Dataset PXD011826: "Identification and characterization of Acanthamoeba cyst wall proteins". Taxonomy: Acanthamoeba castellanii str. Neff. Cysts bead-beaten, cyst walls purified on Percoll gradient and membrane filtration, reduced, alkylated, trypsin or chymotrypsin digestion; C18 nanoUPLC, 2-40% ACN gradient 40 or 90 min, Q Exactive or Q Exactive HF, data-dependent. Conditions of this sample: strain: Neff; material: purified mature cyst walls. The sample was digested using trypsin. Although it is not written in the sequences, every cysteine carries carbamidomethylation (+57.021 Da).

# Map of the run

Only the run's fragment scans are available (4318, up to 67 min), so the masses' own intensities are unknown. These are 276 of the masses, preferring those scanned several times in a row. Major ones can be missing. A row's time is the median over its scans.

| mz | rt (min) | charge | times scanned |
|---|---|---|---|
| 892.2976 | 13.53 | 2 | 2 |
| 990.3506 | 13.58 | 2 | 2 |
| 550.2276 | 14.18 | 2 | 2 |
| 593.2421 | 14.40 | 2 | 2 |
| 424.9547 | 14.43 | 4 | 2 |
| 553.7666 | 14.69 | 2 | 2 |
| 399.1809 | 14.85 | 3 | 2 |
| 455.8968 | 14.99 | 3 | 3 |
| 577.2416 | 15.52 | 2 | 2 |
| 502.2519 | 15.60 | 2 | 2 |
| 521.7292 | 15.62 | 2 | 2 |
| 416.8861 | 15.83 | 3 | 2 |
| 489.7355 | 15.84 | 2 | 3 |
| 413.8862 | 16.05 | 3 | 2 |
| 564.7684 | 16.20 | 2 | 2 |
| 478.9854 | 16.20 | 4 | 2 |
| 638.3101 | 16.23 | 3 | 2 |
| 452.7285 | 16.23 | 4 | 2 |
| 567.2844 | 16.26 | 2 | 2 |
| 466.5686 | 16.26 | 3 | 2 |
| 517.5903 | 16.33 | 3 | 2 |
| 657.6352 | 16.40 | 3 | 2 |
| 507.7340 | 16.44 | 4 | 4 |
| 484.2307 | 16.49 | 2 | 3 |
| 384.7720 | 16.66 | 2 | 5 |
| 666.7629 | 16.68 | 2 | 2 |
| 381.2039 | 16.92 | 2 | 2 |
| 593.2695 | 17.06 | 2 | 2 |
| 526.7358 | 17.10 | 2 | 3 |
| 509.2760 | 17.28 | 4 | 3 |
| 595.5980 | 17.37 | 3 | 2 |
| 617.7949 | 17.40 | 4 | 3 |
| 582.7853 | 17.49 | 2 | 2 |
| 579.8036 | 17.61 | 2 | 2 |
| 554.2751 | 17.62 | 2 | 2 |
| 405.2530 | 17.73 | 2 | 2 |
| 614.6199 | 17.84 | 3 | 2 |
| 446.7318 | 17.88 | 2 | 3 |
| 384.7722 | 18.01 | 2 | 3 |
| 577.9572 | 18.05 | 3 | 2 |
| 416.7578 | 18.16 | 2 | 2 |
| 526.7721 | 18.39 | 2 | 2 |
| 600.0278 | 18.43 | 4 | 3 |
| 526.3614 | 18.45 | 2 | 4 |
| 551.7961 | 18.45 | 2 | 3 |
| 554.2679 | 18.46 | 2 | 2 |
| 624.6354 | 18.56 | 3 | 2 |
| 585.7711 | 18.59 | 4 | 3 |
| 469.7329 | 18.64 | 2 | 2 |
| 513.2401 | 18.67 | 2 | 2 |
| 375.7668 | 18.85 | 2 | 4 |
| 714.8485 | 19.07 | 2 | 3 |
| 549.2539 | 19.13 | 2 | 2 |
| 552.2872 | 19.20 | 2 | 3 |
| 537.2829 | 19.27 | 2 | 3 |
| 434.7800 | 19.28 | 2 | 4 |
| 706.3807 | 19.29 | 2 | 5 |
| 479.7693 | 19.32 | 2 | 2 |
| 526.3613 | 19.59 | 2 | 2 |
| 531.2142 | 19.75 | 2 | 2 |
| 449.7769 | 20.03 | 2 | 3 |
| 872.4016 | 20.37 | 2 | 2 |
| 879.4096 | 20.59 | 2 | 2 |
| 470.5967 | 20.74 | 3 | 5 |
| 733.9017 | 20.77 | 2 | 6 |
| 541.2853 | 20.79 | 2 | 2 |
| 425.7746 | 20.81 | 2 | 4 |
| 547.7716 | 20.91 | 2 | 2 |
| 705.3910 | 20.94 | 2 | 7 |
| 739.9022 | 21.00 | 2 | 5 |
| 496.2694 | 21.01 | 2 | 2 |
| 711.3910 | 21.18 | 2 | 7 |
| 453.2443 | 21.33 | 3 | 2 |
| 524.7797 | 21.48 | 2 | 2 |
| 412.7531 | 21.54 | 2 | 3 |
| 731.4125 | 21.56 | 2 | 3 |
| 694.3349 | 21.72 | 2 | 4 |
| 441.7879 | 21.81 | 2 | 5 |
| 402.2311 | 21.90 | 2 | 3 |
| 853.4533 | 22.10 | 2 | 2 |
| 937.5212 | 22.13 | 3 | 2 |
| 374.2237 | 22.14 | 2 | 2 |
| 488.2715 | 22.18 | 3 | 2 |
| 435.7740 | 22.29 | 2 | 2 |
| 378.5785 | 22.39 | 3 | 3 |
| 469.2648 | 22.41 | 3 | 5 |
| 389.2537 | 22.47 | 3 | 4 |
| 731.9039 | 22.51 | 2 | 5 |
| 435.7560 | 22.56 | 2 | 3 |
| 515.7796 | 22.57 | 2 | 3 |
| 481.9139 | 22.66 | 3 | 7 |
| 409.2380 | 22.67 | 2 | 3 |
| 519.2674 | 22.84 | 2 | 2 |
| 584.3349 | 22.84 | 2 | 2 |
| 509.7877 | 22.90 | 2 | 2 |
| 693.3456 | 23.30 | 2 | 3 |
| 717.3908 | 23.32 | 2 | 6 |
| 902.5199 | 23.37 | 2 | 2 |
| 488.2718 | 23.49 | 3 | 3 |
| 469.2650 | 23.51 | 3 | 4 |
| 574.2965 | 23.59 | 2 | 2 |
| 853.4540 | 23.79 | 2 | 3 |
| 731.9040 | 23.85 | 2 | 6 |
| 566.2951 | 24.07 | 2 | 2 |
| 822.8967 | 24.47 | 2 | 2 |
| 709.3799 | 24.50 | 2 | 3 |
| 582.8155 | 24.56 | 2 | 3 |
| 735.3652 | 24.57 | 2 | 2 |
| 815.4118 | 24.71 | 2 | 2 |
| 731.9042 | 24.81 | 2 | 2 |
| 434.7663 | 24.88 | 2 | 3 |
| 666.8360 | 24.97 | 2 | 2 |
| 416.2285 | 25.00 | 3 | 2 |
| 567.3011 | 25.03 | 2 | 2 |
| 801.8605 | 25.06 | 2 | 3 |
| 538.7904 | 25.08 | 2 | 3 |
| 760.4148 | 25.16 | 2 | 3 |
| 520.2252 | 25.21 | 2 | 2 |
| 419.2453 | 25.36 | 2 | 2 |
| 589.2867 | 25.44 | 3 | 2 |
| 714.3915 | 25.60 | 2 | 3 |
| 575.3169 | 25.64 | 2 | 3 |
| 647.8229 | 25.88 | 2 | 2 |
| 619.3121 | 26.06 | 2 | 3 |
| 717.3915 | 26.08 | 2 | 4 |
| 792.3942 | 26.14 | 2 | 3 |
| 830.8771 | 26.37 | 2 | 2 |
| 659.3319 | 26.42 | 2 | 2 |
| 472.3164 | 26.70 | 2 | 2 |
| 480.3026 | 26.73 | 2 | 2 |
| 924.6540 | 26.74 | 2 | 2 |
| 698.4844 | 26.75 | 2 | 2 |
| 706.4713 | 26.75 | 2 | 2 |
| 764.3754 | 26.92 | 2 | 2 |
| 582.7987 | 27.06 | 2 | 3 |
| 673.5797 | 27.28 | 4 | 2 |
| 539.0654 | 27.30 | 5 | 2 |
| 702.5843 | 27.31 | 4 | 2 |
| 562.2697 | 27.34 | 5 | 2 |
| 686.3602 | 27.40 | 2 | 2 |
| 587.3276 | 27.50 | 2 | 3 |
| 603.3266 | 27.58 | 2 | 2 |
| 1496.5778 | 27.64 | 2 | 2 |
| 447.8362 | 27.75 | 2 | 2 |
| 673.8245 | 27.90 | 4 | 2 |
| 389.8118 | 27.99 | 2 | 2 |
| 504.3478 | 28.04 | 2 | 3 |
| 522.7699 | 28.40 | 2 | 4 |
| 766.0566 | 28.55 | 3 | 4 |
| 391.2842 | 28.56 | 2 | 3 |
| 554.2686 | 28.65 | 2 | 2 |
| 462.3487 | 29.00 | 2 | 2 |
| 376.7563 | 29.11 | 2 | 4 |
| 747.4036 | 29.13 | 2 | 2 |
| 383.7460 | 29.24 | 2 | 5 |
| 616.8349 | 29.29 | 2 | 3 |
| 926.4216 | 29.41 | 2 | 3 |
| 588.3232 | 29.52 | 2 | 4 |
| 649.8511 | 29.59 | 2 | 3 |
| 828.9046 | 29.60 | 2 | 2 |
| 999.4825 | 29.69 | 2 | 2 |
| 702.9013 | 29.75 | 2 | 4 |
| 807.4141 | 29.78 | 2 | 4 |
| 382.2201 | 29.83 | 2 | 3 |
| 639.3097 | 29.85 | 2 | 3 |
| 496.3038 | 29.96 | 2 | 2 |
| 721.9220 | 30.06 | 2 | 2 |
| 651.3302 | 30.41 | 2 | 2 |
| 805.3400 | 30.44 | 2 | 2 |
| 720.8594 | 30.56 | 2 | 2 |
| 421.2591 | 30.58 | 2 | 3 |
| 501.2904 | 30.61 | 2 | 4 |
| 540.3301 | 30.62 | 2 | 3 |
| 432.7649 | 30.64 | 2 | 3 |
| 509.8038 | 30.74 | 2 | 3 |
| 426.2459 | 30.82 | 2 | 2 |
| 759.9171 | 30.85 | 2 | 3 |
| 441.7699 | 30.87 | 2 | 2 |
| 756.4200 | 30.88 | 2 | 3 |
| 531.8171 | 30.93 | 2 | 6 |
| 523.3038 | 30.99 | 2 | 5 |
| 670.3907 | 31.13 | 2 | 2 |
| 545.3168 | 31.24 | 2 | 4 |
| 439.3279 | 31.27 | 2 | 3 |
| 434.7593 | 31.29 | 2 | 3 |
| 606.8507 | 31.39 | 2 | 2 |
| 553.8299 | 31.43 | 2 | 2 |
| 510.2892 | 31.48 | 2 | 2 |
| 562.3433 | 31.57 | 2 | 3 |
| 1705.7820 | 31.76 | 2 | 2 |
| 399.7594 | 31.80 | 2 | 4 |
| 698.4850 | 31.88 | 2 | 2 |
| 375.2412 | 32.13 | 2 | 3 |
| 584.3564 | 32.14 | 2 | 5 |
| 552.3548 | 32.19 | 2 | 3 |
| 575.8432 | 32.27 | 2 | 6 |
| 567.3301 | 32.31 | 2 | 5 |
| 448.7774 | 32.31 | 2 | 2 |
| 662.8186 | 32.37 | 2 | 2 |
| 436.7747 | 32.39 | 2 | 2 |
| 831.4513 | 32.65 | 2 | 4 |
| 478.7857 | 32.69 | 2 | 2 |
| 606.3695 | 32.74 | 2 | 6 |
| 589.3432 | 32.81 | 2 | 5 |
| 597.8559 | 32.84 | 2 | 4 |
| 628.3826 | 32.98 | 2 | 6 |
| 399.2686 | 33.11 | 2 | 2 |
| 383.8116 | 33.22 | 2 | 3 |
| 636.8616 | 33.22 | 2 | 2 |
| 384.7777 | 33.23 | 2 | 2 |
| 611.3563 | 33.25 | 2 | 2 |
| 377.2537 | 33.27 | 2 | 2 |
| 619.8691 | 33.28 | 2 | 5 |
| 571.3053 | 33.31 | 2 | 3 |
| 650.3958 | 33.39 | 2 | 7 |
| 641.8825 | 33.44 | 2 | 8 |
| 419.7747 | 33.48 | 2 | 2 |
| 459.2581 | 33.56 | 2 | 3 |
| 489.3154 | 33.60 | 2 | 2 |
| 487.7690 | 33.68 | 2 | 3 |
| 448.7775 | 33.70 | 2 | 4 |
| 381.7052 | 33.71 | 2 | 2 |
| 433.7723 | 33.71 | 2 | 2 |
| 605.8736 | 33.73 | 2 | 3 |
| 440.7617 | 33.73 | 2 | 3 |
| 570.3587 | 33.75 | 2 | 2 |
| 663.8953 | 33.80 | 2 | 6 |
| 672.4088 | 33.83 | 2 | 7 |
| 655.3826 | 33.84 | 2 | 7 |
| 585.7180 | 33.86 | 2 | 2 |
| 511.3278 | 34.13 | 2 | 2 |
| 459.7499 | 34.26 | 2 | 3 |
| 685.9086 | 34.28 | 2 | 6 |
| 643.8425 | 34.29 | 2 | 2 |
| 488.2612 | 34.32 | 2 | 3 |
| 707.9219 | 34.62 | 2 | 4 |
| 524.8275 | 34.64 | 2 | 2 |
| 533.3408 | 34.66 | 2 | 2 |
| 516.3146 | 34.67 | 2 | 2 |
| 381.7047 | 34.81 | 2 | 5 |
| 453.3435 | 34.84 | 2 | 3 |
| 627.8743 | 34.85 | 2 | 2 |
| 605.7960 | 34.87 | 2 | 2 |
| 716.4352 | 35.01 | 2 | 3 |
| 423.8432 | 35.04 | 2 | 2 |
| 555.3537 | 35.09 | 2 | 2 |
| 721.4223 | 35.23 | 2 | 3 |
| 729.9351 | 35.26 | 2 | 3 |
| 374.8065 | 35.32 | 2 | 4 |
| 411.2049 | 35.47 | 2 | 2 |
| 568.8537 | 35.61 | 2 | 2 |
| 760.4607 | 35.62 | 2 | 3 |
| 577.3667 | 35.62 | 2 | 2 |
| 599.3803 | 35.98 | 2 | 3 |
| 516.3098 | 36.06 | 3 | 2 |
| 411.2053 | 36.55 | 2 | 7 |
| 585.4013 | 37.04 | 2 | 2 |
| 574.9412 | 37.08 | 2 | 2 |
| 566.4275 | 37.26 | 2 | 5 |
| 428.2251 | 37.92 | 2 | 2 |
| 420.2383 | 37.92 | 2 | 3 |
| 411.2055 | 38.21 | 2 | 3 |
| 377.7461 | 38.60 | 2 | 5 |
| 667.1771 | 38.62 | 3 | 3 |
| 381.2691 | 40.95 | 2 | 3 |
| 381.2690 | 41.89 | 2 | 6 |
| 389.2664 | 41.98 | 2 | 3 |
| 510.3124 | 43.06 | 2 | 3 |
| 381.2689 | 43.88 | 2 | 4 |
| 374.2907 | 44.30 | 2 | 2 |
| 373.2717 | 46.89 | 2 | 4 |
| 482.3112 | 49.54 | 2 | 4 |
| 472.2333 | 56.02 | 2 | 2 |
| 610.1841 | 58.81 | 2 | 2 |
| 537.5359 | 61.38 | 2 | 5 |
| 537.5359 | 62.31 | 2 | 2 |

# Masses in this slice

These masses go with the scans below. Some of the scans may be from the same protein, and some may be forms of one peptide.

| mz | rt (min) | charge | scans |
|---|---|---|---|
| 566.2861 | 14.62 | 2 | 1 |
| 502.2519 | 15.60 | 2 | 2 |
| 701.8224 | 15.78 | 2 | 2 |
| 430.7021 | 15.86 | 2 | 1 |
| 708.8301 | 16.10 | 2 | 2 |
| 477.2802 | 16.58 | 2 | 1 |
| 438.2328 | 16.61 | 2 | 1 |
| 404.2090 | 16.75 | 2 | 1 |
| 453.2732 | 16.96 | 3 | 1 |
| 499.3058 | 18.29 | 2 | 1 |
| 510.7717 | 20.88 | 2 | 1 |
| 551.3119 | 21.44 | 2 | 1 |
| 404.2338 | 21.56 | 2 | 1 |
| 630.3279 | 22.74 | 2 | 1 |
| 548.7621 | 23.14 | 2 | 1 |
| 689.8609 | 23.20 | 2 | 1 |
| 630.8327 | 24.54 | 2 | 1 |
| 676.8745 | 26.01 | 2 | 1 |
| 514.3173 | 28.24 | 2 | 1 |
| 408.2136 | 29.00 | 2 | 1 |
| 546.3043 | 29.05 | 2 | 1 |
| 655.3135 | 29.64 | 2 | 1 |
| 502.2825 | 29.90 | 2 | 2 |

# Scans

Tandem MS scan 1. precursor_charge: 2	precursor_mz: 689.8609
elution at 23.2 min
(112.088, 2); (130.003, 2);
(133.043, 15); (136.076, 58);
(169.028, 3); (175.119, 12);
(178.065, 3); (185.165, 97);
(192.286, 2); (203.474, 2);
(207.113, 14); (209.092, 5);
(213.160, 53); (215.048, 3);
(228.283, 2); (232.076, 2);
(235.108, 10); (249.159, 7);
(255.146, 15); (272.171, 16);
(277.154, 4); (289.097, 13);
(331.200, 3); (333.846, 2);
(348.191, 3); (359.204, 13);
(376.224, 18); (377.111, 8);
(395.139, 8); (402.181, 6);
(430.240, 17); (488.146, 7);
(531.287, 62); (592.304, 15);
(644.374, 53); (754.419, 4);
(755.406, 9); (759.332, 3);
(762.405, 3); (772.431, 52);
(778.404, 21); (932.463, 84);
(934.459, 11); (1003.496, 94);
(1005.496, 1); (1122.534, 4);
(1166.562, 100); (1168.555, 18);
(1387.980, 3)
Proposed peptide: VIYACQLTASPR, firm
Assigned peaks: 112.088 imm R-NH3; 133.043 imm C(cam); 136.076 imm Y; 175.119 y_1; 185.165 a_2; 207.113 int(YA-CO); 213.160 b_2; 232.076 int(AC); 235.108 int(YA); 249.159 int(IY-CO); 255.146 y_2-NH3; 272.171 y_2; 277.154 int(IY); 289.097 int(CQ); 348.191 int(IYA); 359.204 y_3; 376.224 b_3; 395.139 int(YAC); 402.181 int(CQL); 430.240 y_4; 531.287 y_5; 644.374 y_6; 754.419 y_7-H2O; 755.406 y_7-NH3; 772.431 y_7; 932.463 y_8; 1003.496 y_9; 1166.562 y_10

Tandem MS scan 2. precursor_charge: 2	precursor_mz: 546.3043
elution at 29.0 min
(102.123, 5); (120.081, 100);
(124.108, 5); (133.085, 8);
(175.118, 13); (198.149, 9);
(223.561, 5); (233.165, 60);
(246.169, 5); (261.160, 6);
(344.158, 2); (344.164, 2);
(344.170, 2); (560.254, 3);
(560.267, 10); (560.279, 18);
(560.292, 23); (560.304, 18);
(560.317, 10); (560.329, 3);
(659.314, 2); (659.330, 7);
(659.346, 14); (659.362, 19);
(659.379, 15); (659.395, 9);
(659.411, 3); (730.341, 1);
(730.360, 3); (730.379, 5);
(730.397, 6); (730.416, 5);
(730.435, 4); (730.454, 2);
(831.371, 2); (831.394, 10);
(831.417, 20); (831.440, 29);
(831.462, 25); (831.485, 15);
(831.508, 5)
Proposed peptide: FLTAVGAAWR, good
Assigned peaks: 120.081 imm F; 175.118 y_1; 233.165 a_2; 261.160 b_2; 344.170 y_2-NH3; 560.292 y_5; 659.362 y_6; 730.397 y_7; 831.440 y_8

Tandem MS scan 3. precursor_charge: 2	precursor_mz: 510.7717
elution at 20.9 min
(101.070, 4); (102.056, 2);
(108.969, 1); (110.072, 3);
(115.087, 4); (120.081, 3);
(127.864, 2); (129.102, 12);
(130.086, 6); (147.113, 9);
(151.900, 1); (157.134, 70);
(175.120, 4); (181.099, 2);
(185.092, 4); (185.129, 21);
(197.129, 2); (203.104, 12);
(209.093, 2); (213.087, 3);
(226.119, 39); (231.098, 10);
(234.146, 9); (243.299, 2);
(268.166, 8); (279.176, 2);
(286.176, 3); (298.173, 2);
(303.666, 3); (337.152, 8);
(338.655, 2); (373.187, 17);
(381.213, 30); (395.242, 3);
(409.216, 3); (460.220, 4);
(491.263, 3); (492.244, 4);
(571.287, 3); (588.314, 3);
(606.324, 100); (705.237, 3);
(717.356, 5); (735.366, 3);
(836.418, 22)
Proposed peptide: ALTEPQFSK, good
Assigned peaks: 101.070 imm Q; 102.056 imm E; 120.081 imm F; 129.102 y_1-H2O; 130.086 y_1-NH3; 147.113 y_1; 157.134 a_2; 185.129 b_2; 203.104 int(TE-CO); 213.087 int(TE-H2O); 226.119 int(PQ); 231.098 int(TE); 234.146 y_2; 268.166 b_3-H2O; 286.176 b_3; 303.666 y_5(2+); 373.187 int(PQF); 381.213 y_3; 460.220 int(PQFS); 491.263 y_4-H2O; 492.244 y_4-NH3; 588.314 y_5-H2O; 606.324 y_5; 717.356 y_6-H2O; 735.366 y_6; 836.418 y_7

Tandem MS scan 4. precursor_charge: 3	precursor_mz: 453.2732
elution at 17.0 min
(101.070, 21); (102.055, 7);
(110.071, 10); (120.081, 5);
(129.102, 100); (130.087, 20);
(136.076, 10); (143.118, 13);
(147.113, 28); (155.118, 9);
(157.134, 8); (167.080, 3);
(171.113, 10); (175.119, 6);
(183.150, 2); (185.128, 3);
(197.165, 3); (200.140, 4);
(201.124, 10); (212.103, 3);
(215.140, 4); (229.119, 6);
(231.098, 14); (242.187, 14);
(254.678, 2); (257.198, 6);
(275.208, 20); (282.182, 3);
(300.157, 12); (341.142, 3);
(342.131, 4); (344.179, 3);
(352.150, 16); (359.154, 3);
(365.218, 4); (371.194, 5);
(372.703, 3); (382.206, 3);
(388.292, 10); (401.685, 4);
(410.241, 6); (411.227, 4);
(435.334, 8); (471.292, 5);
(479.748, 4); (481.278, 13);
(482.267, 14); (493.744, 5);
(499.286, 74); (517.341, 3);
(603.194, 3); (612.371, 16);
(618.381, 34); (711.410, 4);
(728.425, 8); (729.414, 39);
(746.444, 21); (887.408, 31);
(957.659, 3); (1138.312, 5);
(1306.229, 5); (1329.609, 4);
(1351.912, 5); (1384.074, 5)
Proposed peptide: KAVEAIQTEIKK, firm
Assigned peaks: 101.070 imm Q; 102.055 imm E; 129.102 y_1-H2O; 130.087 y_1-NH3; 143.118 int(AV-CO); 147.113 y_1; 157.134 int(AI-CO); 171.113 int(AV); 185.128 int(AI); 200.140 b_2; 201.124 int(VE-CO); 229.119 int(VE); 231.098 int(TE); 242.187 int(IK); 257.198 y_2-H2O; 275.208 y_2; 282.182 b_3-NH3; 300.157 int(AVE); 344.179 int(TEI); 359.154 int(QTE); 365.218 y_6-NH3(2+); 371.194 int(AVEA); 388.292 y_3; 410.241 b_4-H2O; 411.227 b_4-NH3; 471.292 a_5; 481.278 b_5-H2O; 482.267 b_5-NH3; 499.286 b_5; 517.341 y_4; 612.371 b_6; 618.381 y_5; 728.425 y_6-H2O; 729.414 y_6-NH3; 746.444 y_6

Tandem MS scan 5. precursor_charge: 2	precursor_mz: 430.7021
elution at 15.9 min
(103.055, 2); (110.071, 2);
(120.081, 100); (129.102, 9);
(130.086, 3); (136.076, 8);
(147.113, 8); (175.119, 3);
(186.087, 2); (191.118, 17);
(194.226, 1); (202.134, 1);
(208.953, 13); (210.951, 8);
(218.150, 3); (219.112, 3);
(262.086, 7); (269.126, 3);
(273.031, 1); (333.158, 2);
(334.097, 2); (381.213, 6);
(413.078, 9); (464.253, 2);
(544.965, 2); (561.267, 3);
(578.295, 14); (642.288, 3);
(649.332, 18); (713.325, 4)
Proposed peptide: FANM[+15.9949]YAK, firm
Assigned peaks: 120.081 imm F; 129.102 y_1-H2O; 130.086 y_1-NH3; 136.076 imm Y; 147.113 y_1; 186.087 int(AN); 191.118 a_2; 218.150 y_2; 219.112 b_2; 262.086 int(NM[+15.9949]); 333.158 b_3; 381.213 y_3; 464.253 y_4-CH4SO; 578.295 y_5-CH4SO; 642.288 y_5; 649.332 y_6-CH4SO; 713.325 y_6

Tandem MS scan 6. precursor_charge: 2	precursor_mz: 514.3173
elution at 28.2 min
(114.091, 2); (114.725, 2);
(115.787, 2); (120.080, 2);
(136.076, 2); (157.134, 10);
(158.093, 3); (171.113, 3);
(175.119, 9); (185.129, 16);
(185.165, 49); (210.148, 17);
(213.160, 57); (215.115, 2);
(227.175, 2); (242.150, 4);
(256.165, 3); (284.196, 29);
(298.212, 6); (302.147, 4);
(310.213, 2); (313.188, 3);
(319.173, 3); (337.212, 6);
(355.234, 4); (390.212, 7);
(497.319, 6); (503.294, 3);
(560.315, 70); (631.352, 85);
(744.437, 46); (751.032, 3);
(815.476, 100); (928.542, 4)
Proposed peptide: VLALAGLASGR, firm
Assigned peaks: 157.134 int(LA-CO); 158.093 y_1-NH3; 171.113 int(GL); 175.119 y_1; 185.129 int(LA); 185.165 a_2; 213.160 b_2; 215.115 y_2-NH3; 242.150 int(LAG); 256.165 int(ALA); 284.196 b_3; 298.212 int(LAL); 302.147 y_3-NH3; 313.188 int(ALAG); 319.173 y_3; 355.234 int(LAGL); 390.212 y_4; 503.294 y_5; 560.315 y_6; 631.352 y_7; 744.437 y_8; 815.476 y_9

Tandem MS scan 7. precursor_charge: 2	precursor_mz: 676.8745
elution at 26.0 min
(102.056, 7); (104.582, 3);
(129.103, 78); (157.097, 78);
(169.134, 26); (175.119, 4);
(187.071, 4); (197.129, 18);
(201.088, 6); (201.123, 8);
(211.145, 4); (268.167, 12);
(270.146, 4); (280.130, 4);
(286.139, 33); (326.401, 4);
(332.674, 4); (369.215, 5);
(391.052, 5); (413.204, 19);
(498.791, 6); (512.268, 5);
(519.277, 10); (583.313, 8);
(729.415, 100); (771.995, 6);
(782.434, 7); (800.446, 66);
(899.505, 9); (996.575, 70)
Proposed peptide: GVEAPVAPLSDVAK, firm
Assigned peaks: 102.056 imm E; 129.103 a_2; 157.097 b_2; 169.134 int(PV-CO); 197.129 int(PV); 201.088 int(EA); 201.123 y_2-NH3; 211.145 int(PL); 268.167 int(APV); 286.139 b_3; 369.215 int(APLS); 413.204 int(PLSD); 498.791 y_10(2+); 512.268 int(PLSDV); 519.277 y_5; 583.313 int(PLSDVA); 729.415 y_7; 782.434 y_8-H2O; 800.446 y_8; 996.575 y_10

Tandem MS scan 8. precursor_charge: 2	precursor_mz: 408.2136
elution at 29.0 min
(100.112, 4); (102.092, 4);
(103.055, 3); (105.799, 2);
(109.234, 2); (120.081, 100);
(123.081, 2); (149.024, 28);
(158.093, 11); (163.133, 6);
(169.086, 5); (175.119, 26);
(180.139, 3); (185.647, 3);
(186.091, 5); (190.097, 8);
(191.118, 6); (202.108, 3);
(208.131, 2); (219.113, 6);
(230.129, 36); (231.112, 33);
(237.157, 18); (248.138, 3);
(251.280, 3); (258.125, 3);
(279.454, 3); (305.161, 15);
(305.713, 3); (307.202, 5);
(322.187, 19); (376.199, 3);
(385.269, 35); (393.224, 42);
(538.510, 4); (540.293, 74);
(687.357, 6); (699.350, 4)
Proposed peptide: AGFFAFR, firm
Assigned peaks: 120.081 imm F; 158.093 y_1-NH3; 175.119 y_1; 191.118 int(FA-CO); 219.113 int(FA); 248.138 a_3; 258.125 b_3-H2O; 305.161 y_2-NH3; 322.187 y_2; 376.199 y_3-NH3; 393.224 y_3; 540.293 y_4; 687.357 y_5

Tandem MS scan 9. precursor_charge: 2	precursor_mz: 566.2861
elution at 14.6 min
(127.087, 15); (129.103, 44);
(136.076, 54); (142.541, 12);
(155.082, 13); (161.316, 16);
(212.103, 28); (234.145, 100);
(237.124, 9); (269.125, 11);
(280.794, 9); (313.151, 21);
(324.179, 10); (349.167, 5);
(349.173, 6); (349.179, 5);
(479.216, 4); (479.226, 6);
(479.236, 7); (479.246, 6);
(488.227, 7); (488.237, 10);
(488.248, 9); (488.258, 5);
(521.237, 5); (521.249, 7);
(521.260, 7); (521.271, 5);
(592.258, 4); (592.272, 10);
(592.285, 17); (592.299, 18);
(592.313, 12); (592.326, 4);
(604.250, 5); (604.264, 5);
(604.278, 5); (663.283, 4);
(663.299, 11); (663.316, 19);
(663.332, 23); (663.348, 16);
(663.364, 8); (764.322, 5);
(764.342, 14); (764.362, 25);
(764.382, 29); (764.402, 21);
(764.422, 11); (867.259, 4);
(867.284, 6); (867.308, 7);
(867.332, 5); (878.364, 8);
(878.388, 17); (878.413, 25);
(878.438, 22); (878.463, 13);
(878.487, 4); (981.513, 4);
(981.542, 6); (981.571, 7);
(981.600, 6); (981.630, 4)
Proposed peptide: VGPNTAATADSK, firm
Assigned peaks: 129.103 a_2; 234.145 y_2; 269.125 int(GPN); 313.151 int(PNT); 349.173 y_3; 479.236 y_10-H2O(2+); 488.237 y_10(2+); 521.260 y_5; 592.299 y_6; 663.332 y_7; 764.382 y_8; 878.413 y_9

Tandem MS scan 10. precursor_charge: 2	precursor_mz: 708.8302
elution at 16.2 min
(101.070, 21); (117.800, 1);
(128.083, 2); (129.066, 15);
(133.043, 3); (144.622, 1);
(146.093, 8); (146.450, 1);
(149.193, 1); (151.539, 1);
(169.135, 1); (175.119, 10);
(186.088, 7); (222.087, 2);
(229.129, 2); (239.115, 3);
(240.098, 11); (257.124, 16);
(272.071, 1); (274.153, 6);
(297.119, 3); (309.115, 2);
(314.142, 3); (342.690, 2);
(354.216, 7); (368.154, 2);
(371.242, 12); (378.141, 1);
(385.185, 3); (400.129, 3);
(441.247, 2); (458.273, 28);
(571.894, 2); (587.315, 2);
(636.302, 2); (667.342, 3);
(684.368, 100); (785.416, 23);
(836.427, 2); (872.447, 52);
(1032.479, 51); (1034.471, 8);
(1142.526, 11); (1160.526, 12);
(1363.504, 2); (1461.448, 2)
Proposed peptide: unidentified

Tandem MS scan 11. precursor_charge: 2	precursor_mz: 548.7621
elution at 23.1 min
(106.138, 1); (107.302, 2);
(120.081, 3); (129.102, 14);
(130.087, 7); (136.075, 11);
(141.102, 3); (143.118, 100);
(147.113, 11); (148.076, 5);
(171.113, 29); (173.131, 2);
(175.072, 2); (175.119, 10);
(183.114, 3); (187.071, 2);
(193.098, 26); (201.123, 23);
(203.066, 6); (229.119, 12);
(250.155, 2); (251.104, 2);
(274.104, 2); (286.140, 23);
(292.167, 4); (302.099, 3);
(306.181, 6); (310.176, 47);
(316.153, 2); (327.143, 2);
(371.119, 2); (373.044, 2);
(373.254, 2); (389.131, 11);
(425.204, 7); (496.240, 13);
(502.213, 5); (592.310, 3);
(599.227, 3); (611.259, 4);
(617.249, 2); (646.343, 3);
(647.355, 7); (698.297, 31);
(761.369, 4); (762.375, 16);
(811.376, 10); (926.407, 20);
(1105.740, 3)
Proposed peptide: GLDLSDADYK, firm
Assigned peaks: 129.102 y_1-H2O; 130.087 y_1-NH3; 136.075 imm Y; 143.118 a_2; 147.113 y_1; 171.113 b_2; 175.072 int(SD-CO); 183.114 int(LS-H2O); 187.071 int(DA); 201.123 int(LS); 203.066 int(SD); 229.119 int(LD); 274.104 int(SDA); 286.140 b_3; 292.167 y_2-H2O; 302.099 int(DAD); 310.176 y_2; 316.153 int(DLS); 389.131 int(SDAD); 425.204 y_3; 496.240 y_4; 698.297 y_6; 811.376 y_7; 926.407 y_8

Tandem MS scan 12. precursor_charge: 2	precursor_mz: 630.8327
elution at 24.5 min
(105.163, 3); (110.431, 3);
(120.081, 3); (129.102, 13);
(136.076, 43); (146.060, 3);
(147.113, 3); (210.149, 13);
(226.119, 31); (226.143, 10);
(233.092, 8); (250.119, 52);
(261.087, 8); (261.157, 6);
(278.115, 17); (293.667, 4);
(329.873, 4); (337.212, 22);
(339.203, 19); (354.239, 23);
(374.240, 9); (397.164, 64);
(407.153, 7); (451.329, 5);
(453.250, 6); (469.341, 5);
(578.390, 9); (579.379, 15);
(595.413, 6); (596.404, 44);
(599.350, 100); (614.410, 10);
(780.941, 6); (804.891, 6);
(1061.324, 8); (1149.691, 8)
Proposed peptide: NYEAAIPQLNK, good
Assigned peaks: 129.102 y_1-H2O; 136.076 imm Y; 147.113 y_1; 226.119 int(PQ); 250.119 a_2; 261.087 b_2-NH3; 261.157 y_2; 278.115 b_2; 339.203 int(IPQ); 374.240 y_3; 407.153 b_3; 453.250 int(PQLN); 599.350 y_5

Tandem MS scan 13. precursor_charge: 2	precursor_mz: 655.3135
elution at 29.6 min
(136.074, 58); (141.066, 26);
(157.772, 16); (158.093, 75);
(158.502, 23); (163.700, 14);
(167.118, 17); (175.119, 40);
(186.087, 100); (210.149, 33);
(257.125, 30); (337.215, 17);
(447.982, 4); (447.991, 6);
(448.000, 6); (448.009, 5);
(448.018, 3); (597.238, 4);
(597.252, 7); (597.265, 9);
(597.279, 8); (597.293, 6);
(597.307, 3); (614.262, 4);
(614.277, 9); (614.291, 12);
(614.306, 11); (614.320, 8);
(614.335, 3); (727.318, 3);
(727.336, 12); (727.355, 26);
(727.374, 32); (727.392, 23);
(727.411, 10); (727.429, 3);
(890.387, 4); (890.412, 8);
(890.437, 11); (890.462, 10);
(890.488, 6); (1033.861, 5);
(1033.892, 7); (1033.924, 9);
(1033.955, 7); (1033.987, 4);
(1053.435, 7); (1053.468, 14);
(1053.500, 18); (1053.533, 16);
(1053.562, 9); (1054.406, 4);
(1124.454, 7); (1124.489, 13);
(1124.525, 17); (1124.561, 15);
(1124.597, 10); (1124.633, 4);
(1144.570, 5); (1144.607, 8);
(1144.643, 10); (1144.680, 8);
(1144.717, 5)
Proposed peptide: NAAYYIFYER, firm
Assigned peaks: 136.074 imm Y; 158.093 a_2; 175.119 y_1; 186.087 b_2; 257.125 b_3; 597.265 y_4-NH3; 614.291 y_4; 727.374 y_5; 890.437 y_6; 1053.500 y_7; 1124.525 y_8

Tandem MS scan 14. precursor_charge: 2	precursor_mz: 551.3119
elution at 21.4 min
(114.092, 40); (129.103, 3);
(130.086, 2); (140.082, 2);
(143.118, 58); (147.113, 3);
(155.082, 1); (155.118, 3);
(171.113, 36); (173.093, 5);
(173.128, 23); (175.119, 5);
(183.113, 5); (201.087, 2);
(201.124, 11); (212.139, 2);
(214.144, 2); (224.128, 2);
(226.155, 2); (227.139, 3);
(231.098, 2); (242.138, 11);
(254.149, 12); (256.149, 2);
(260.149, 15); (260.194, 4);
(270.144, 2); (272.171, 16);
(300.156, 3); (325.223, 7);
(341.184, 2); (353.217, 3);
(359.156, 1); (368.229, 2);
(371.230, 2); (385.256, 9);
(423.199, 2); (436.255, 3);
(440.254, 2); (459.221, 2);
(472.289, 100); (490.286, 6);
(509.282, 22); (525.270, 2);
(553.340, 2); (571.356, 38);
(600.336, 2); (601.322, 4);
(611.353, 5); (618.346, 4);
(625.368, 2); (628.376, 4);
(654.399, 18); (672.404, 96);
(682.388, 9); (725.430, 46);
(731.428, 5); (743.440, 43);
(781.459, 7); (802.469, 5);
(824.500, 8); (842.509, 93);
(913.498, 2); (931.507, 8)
Proposed peptide: AVEAIQTEIK, good
Assigned peaks: 129.103 y_1-H2O; 130.086 y_1-NH3; 143.118 a_2; 147.113 y_1; 171.113 b_2; 260.194 y_2; 300.156 b_3; 371.230 y_3-H2O; 490.286 y_4; 600.336 y_5-H2O; 601.322 y_5-NH3; 618.346 y_5; 731.428 y_6; 802.469 y_7; 913.498 y_8-H2O; 931.507 y_8

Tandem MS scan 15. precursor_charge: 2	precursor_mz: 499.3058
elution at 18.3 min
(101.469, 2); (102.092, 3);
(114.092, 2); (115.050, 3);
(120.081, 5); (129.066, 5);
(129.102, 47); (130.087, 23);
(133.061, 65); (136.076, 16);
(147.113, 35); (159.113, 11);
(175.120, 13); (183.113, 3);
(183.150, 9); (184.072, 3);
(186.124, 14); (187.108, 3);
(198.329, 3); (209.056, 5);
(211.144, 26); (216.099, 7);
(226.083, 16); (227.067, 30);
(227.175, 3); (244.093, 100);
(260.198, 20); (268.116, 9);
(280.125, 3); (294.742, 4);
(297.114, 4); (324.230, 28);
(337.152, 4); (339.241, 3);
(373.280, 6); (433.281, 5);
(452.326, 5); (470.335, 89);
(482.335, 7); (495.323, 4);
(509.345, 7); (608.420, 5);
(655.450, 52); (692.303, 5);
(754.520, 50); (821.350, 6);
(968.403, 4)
Proposed peptide: DQVGKPLLK, good
Assigned peaks: 129.102 y_1-H2O; 130.087 y_1-NH3; 147.113 y_1; 183.150 int(PL-CO); 186.124 int(GK); 211.144 int(PL); 216.099 a_2; 226.083 b_2-H2O; 227.067 b_2-NH3; 227.175 int(LL); 244.093 b_2; 260.198 y_2; 324.230 int(PLL); 339.241 int(KPL); 373.280 y_3; 433.281 y_8-NH3(2+); 452.326 y_4-H2O; 470.335 y_4; 655.450 y_6; 754.520 y_7

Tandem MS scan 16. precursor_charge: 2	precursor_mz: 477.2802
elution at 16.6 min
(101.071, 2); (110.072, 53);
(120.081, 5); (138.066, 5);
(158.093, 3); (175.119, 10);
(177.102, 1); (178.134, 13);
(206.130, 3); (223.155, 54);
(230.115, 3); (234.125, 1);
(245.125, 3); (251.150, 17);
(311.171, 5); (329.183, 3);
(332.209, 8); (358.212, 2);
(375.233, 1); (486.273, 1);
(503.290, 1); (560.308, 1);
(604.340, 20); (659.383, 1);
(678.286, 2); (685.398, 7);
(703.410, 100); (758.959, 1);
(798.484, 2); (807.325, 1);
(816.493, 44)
Proposed peptide: HIVTQLSR, firm
Assigned peaks: 101.071 imm Q; 110.072 imm H; 158.093 y_1-NH3; 175.119 y_1; 223.155 a_2; 230.115 int(TQ); 245.125 y_2-NH3; 251.150 b_2; 311.171 int(VTQ-H2O); 329.183 int(VTQ); 332.209 b_3-H2O; 358.212 y_3-NH3; 375.233 y_3; 486.273 y_4-NH3; 503.290 y_4; 604.340 y_5; 685.398 y_6-H2O; 703.410 y_6; 798.484 y_7-H2O; 816.493 y_7

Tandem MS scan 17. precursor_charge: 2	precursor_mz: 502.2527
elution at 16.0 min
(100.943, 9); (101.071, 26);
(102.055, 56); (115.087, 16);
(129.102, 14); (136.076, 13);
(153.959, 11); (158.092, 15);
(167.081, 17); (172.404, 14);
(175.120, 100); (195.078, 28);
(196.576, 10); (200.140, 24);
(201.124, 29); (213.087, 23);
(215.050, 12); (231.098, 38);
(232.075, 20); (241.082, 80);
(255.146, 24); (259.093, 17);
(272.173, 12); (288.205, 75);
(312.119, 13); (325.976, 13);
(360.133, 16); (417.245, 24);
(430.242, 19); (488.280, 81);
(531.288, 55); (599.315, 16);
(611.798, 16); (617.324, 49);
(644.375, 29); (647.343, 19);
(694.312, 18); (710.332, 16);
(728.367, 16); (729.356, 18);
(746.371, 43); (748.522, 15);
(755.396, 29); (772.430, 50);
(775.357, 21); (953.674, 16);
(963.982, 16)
Compared with scan 1, the neutral mass is about 375.22 Da lighter. Shared peaks include scan 1's y_1, y_2, y_4, y_5, y_6 and y_7.
Proposed peptide: ACQLTASPR, firm
Assigned peaks: 101.071 imm Q; 158.092 y_1-NH3; 175.120 y_1; 232.075 b_2; 255.146 y_2-NH3; 272.173 y_2; 360.133 b_3; 430.242 y_4; 531.288 y_5; 644.375 y_6; 755.396 y_7-NH3; 772.430 y_7

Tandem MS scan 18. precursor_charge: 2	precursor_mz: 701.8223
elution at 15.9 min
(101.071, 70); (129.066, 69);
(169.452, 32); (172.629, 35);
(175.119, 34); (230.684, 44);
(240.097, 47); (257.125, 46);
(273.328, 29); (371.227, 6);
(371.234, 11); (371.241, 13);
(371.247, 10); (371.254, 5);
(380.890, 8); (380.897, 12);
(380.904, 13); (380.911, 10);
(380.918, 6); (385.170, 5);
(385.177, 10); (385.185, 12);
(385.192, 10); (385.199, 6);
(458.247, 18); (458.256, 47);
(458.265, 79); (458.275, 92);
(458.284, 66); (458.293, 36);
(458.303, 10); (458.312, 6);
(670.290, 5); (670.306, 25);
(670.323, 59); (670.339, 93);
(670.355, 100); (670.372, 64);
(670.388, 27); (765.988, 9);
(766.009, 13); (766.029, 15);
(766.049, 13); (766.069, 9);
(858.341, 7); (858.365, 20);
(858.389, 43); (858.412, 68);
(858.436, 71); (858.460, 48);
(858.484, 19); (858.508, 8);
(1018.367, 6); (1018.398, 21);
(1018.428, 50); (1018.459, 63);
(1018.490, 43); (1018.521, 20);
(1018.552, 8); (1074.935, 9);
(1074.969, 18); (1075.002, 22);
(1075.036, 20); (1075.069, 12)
Proposed peptide: AGQQCSTPDSPVR, firm
Assigned peaks: 101.071 a_2; 129.066 b_2; 175.119 y_1; 240.097 b_3-NH3; 257.125 b_3; 371.241 y_3; 385.185 b_4; 458.275 y_4; 670.355 y_6; 858.436 y_8; 1018.459 y_9

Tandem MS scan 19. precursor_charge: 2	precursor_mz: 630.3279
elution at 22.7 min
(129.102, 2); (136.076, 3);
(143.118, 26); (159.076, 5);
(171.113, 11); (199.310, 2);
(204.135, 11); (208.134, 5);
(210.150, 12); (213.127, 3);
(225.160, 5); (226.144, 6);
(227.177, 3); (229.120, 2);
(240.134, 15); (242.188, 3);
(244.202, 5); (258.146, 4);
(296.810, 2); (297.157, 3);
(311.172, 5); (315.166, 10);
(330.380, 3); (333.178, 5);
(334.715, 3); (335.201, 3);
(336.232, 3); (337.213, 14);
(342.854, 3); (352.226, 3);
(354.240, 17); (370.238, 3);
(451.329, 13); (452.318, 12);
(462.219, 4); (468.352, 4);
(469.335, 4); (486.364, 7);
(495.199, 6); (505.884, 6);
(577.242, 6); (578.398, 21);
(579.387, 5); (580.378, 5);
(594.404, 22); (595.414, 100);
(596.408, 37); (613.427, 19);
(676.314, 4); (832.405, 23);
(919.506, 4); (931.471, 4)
Proposed peptide: GISAVGVVDEEGK, firm
Assigned peaks: 129.102 y_1-H2O; 143.118 a_2; 171.113 b_2; 204.135 y_2; 240.134 b_3-H2O; 258.146 b_3; 311.172 b_4-H2O; 315.166 y_3-H2O; 333.178 y_3; 462.219 y_4; 577.242 y_5; 676.314 y_6; 832.405 y_8; 931.471 y_9

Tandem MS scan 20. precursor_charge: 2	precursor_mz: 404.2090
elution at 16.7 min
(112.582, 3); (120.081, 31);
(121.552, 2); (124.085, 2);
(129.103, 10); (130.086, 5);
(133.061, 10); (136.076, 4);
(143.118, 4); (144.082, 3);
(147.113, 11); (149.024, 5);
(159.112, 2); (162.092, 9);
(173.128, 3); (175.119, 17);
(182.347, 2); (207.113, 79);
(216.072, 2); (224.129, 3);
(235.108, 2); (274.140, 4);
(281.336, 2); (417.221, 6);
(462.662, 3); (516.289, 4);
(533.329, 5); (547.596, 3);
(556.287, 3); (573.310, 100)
Proposed peptide: SFGVNQR, tentative
Assigned peaks: 120.081 imm F; 175.119 y_1; 207.113 a_2; 235.108 b_2; 417.221 y_3; 516.289 y_4; 556.287 y_5-NH3; 573.310 y_5

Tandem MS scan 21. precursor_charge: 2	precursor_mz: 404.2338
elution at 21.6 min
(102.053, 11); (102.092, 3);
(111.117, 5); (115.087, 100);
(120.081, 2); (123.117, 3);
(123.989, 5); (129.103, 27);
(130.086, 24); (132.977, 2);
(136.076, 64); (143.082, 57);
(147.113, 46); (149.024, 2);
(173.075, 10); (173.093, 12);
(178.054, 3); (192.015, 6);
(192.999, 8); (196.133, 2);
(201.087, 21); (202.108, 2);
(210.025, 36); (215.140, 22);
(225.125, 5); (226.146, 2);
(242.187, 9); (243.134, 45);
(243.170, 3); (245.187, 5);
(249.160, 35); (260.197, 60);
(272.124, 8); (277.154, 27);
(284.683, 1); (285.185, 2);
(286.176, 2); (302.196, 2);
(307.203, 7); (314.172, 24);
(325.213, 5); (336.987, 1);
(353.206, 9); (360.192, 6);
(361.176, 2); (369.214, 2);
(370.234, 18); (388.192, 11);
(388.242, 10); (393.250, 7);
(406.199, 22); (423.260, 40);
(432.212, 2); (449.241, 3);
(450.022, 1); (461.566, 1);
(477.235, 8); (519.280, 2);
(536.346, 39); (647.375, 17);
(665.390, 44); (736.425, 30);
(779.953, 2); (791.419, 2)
Proposed peptide: AAELYLK, firm
Assigned peaks: 115.087 a_2; 129.103 y_1-H2O; 130.086 y_1-NH3; 136.076 imm Y; 143.082 b_2; 147.113 y_1; 173.093 int(AE-CO); 201.087 int(AE); 215.140 int(EL-CO); 225.125 int(EL-H2O); 242.187 y_2-H2O; 243.134 int(EL); 243.170 y_2-NH3; 249.160 int(LY-CO); 260.197 y_2; 272.124 b_3; 277.154 int(LY); 314.172 int(AEL); 406.199 int(ELY); 423.260 y_3; 477.235 int(AELY); 519.280 int(ELYL); 536.346 y_4; 647.375 y_5-H2O; 665.390 y_5; 736.425 y_6

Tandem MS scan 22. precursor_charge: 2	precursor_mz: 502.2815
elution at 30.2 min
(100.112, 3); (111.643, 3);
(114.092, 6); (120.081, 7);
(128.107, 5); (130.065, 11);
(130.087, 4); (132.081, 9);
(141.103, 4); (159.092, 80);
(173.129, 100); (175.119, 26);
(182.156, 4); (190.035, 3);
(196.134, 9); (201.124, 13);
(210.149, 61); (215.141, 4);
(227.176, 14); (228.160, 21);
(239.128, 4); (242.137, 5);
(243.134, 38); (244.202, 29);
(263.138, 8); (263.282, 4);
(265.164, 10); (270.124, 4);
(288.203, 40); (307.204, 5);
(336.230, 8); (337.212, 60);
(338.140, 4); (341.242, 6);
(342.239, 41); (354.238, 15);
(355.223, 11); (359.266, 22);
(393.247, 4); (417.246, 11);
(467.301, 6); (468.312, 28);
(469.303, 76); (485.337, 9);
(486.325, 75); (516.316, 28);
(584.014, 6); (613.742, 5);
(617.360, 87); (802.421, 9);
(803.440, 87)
Proposed peptide: SLWTVEIR, firm
Assigned peaks: 159.092 imm W; 173.129 a_2; 175.119 y_1; 201.124 b_2; 215.141 int(EI-CO); 243.134 int(EI); 288.203 y_2; 417.246 y_3; 516.316 y_4; 617.360 y_5; 803.440 y_6

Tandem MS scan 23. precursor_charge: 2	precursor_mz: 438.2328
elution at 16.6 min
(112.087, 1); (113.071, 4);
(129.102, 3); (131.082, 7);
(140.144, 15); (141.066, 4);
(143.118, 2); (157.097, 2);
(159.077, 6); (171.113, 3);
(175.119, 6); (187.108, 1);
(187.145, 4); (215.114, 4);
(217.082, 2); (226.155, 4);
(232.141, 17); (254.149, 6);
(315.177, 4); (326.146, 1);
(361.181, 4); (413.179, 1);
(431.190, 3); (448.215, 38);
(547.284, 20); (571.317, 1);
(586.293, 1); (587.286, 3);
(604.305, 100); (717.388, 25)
Proposed peptide: GTLGVSEGR, firm
Assigned peaks: 112.087 imm R-NH3; 129.102 int(GV-CO); 131.082 a_2; 141.066 b_2-H2O; 143.118 int(LG-CO); 157.097 int(GV); 159.077 b_2; 171.113 int(LG); 175.119 y_1; 187.108 int(VS); 215.114 y_2-NH3; 217.082 int(SE); 232.141 y_2; 254.149 b_3-H2O; 361.181 y_3; 431.190 y_4-NH3; 448.215 y_4; 547.284 y_5; 586.293 y_6-H2O; 604.305 y_6; 717.388 y_7

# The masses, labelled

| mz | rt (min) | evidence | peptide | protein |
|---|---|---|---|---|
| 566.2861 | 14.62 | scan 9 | VGPNTAATADSK | ATPase family associated with various cellular activities (AAA) domain containing protein (L8GGQ0) |
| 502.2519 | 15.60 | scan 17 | ACQLTASPR | Eukaryotic translation elongation factor 2, putative (L8GT20) |
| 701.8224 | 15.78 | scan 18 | AGQQCSTPDSPVR | Eukaryotic initiation factor, putative (L8H146) |
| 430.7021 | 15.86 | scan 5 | FANM[+15.9949]YAK | Eukaryotic translation elongation factor 2, putative (L8GT20) |
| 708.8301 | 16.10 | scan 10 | unknown | - |
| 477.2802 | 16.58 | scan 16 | HIVTQLSR | ATPase family associated with various cellular activities (AAA) domain containing protein (L8GGQ0) |
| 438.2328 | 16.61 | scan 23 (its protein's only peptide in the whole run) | GTLGVSEGR | Spherulin, putative (L8H6S8) (rests on one peptide) |
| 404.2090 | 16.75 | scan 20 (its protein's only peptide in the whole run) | SFGVNQR (uncertain) | Choice-of-anchor A domain-containing protein (L8GG75), if the peptide is right (rests on one peptide) |
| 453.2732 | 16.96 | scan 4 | KAVEAIQTEIKK | Eukaryotic initiation factor, putative (L8H146) |
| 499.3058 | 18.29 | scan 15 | DQVGKPLLK | Eukaryotic translation elongation factor 2, putative (L8GT20) |
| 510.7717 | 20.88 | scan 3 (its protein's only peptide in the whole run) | ALTEPQFSK | MIF4G domain containing protein (L8GQI1) (rests on one peptide) |
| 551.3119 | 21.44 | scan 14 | AVEAIQTEIK | Eukaryotic initiation factor, putative (L8H146) |
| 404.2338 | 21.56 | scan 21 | AAELYLK | Uncharacterized protein (L8HBI7) |
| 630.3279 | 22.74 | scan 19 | GISAVGVVDEEGK | CBS domain containing protein (L8HEJ6) |
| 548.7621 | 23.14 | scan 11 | GLDLSDADYK | Uncharacterized protein (L8H9Y4) |
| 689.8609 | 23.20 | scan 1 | VIYACQLTASPR | Eukaryotic translation elongation factor 2, putative (L8GT20) |
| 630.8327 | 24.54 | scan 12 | NYEAAIPQLNK | PCI domain containing protein (L8GQR2) |
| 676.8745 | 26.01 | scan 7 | GVEAPVAPLSDVAK | Eukaryotic initiation factor, putative (L8H146) |
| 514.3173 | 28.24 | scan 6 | VLALAGLASGR | PCI domain containing protein (L8GQR2) |
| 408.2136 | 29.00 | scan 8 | AGFFAFR | Right handed beta helix domain-containing protein (L8HFV3) |
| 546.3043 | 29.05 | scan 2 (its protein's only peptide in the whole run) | FLTAVGAAWR | Oxidoreductase, short chain dehydrogenase/reductase superfamily protein (L8GL27) (rests on one peptide) |
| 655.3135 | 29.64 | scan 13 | NAAYYIFYER | Uncharacterized protein (L8H9Y4) |
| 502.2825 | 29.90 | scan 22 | SLWTVEIR | Carbohydrate binding domain cbm49 protein (L8GSU2) |

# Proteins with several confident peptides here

- Scans 1, 5, 15 and 17: 4 peptides of Eukaryotic translation elongation factor 2, putative (ACA1_220140, L8GT20). These scans cover residues 223-229, 311-319 and 710-721 of its 839 residues.
- Scans 4, 7, 14 and 18: 4 peptides of Eukaryotic initiation factor, putative (ACA1_163130, L8H146). These scans cover residues 11-24, 233-245 and 272-283 of its 298 residues.
- Scans 6 and 12: 2 peptides of PCI domain containing protein (ACA1_192010, L8GQR2). These scans cover residues 22-32 and 167-177 of its 264 residues.
- Scans 9 and 16: 2 peptides of ATPase family associated with various cellular activities (AAA) domain containing protein (ACA1_140060, L8GGQ0). These scans cover residues 251-258 and 284-295 of its 326 residues.
- Scans 11 and 13: 2 peptides of Uncharacterized protein (ACA1_355970, L8H9Y4). These scans cover residues 89-98 and 115-124 of its 229 residues.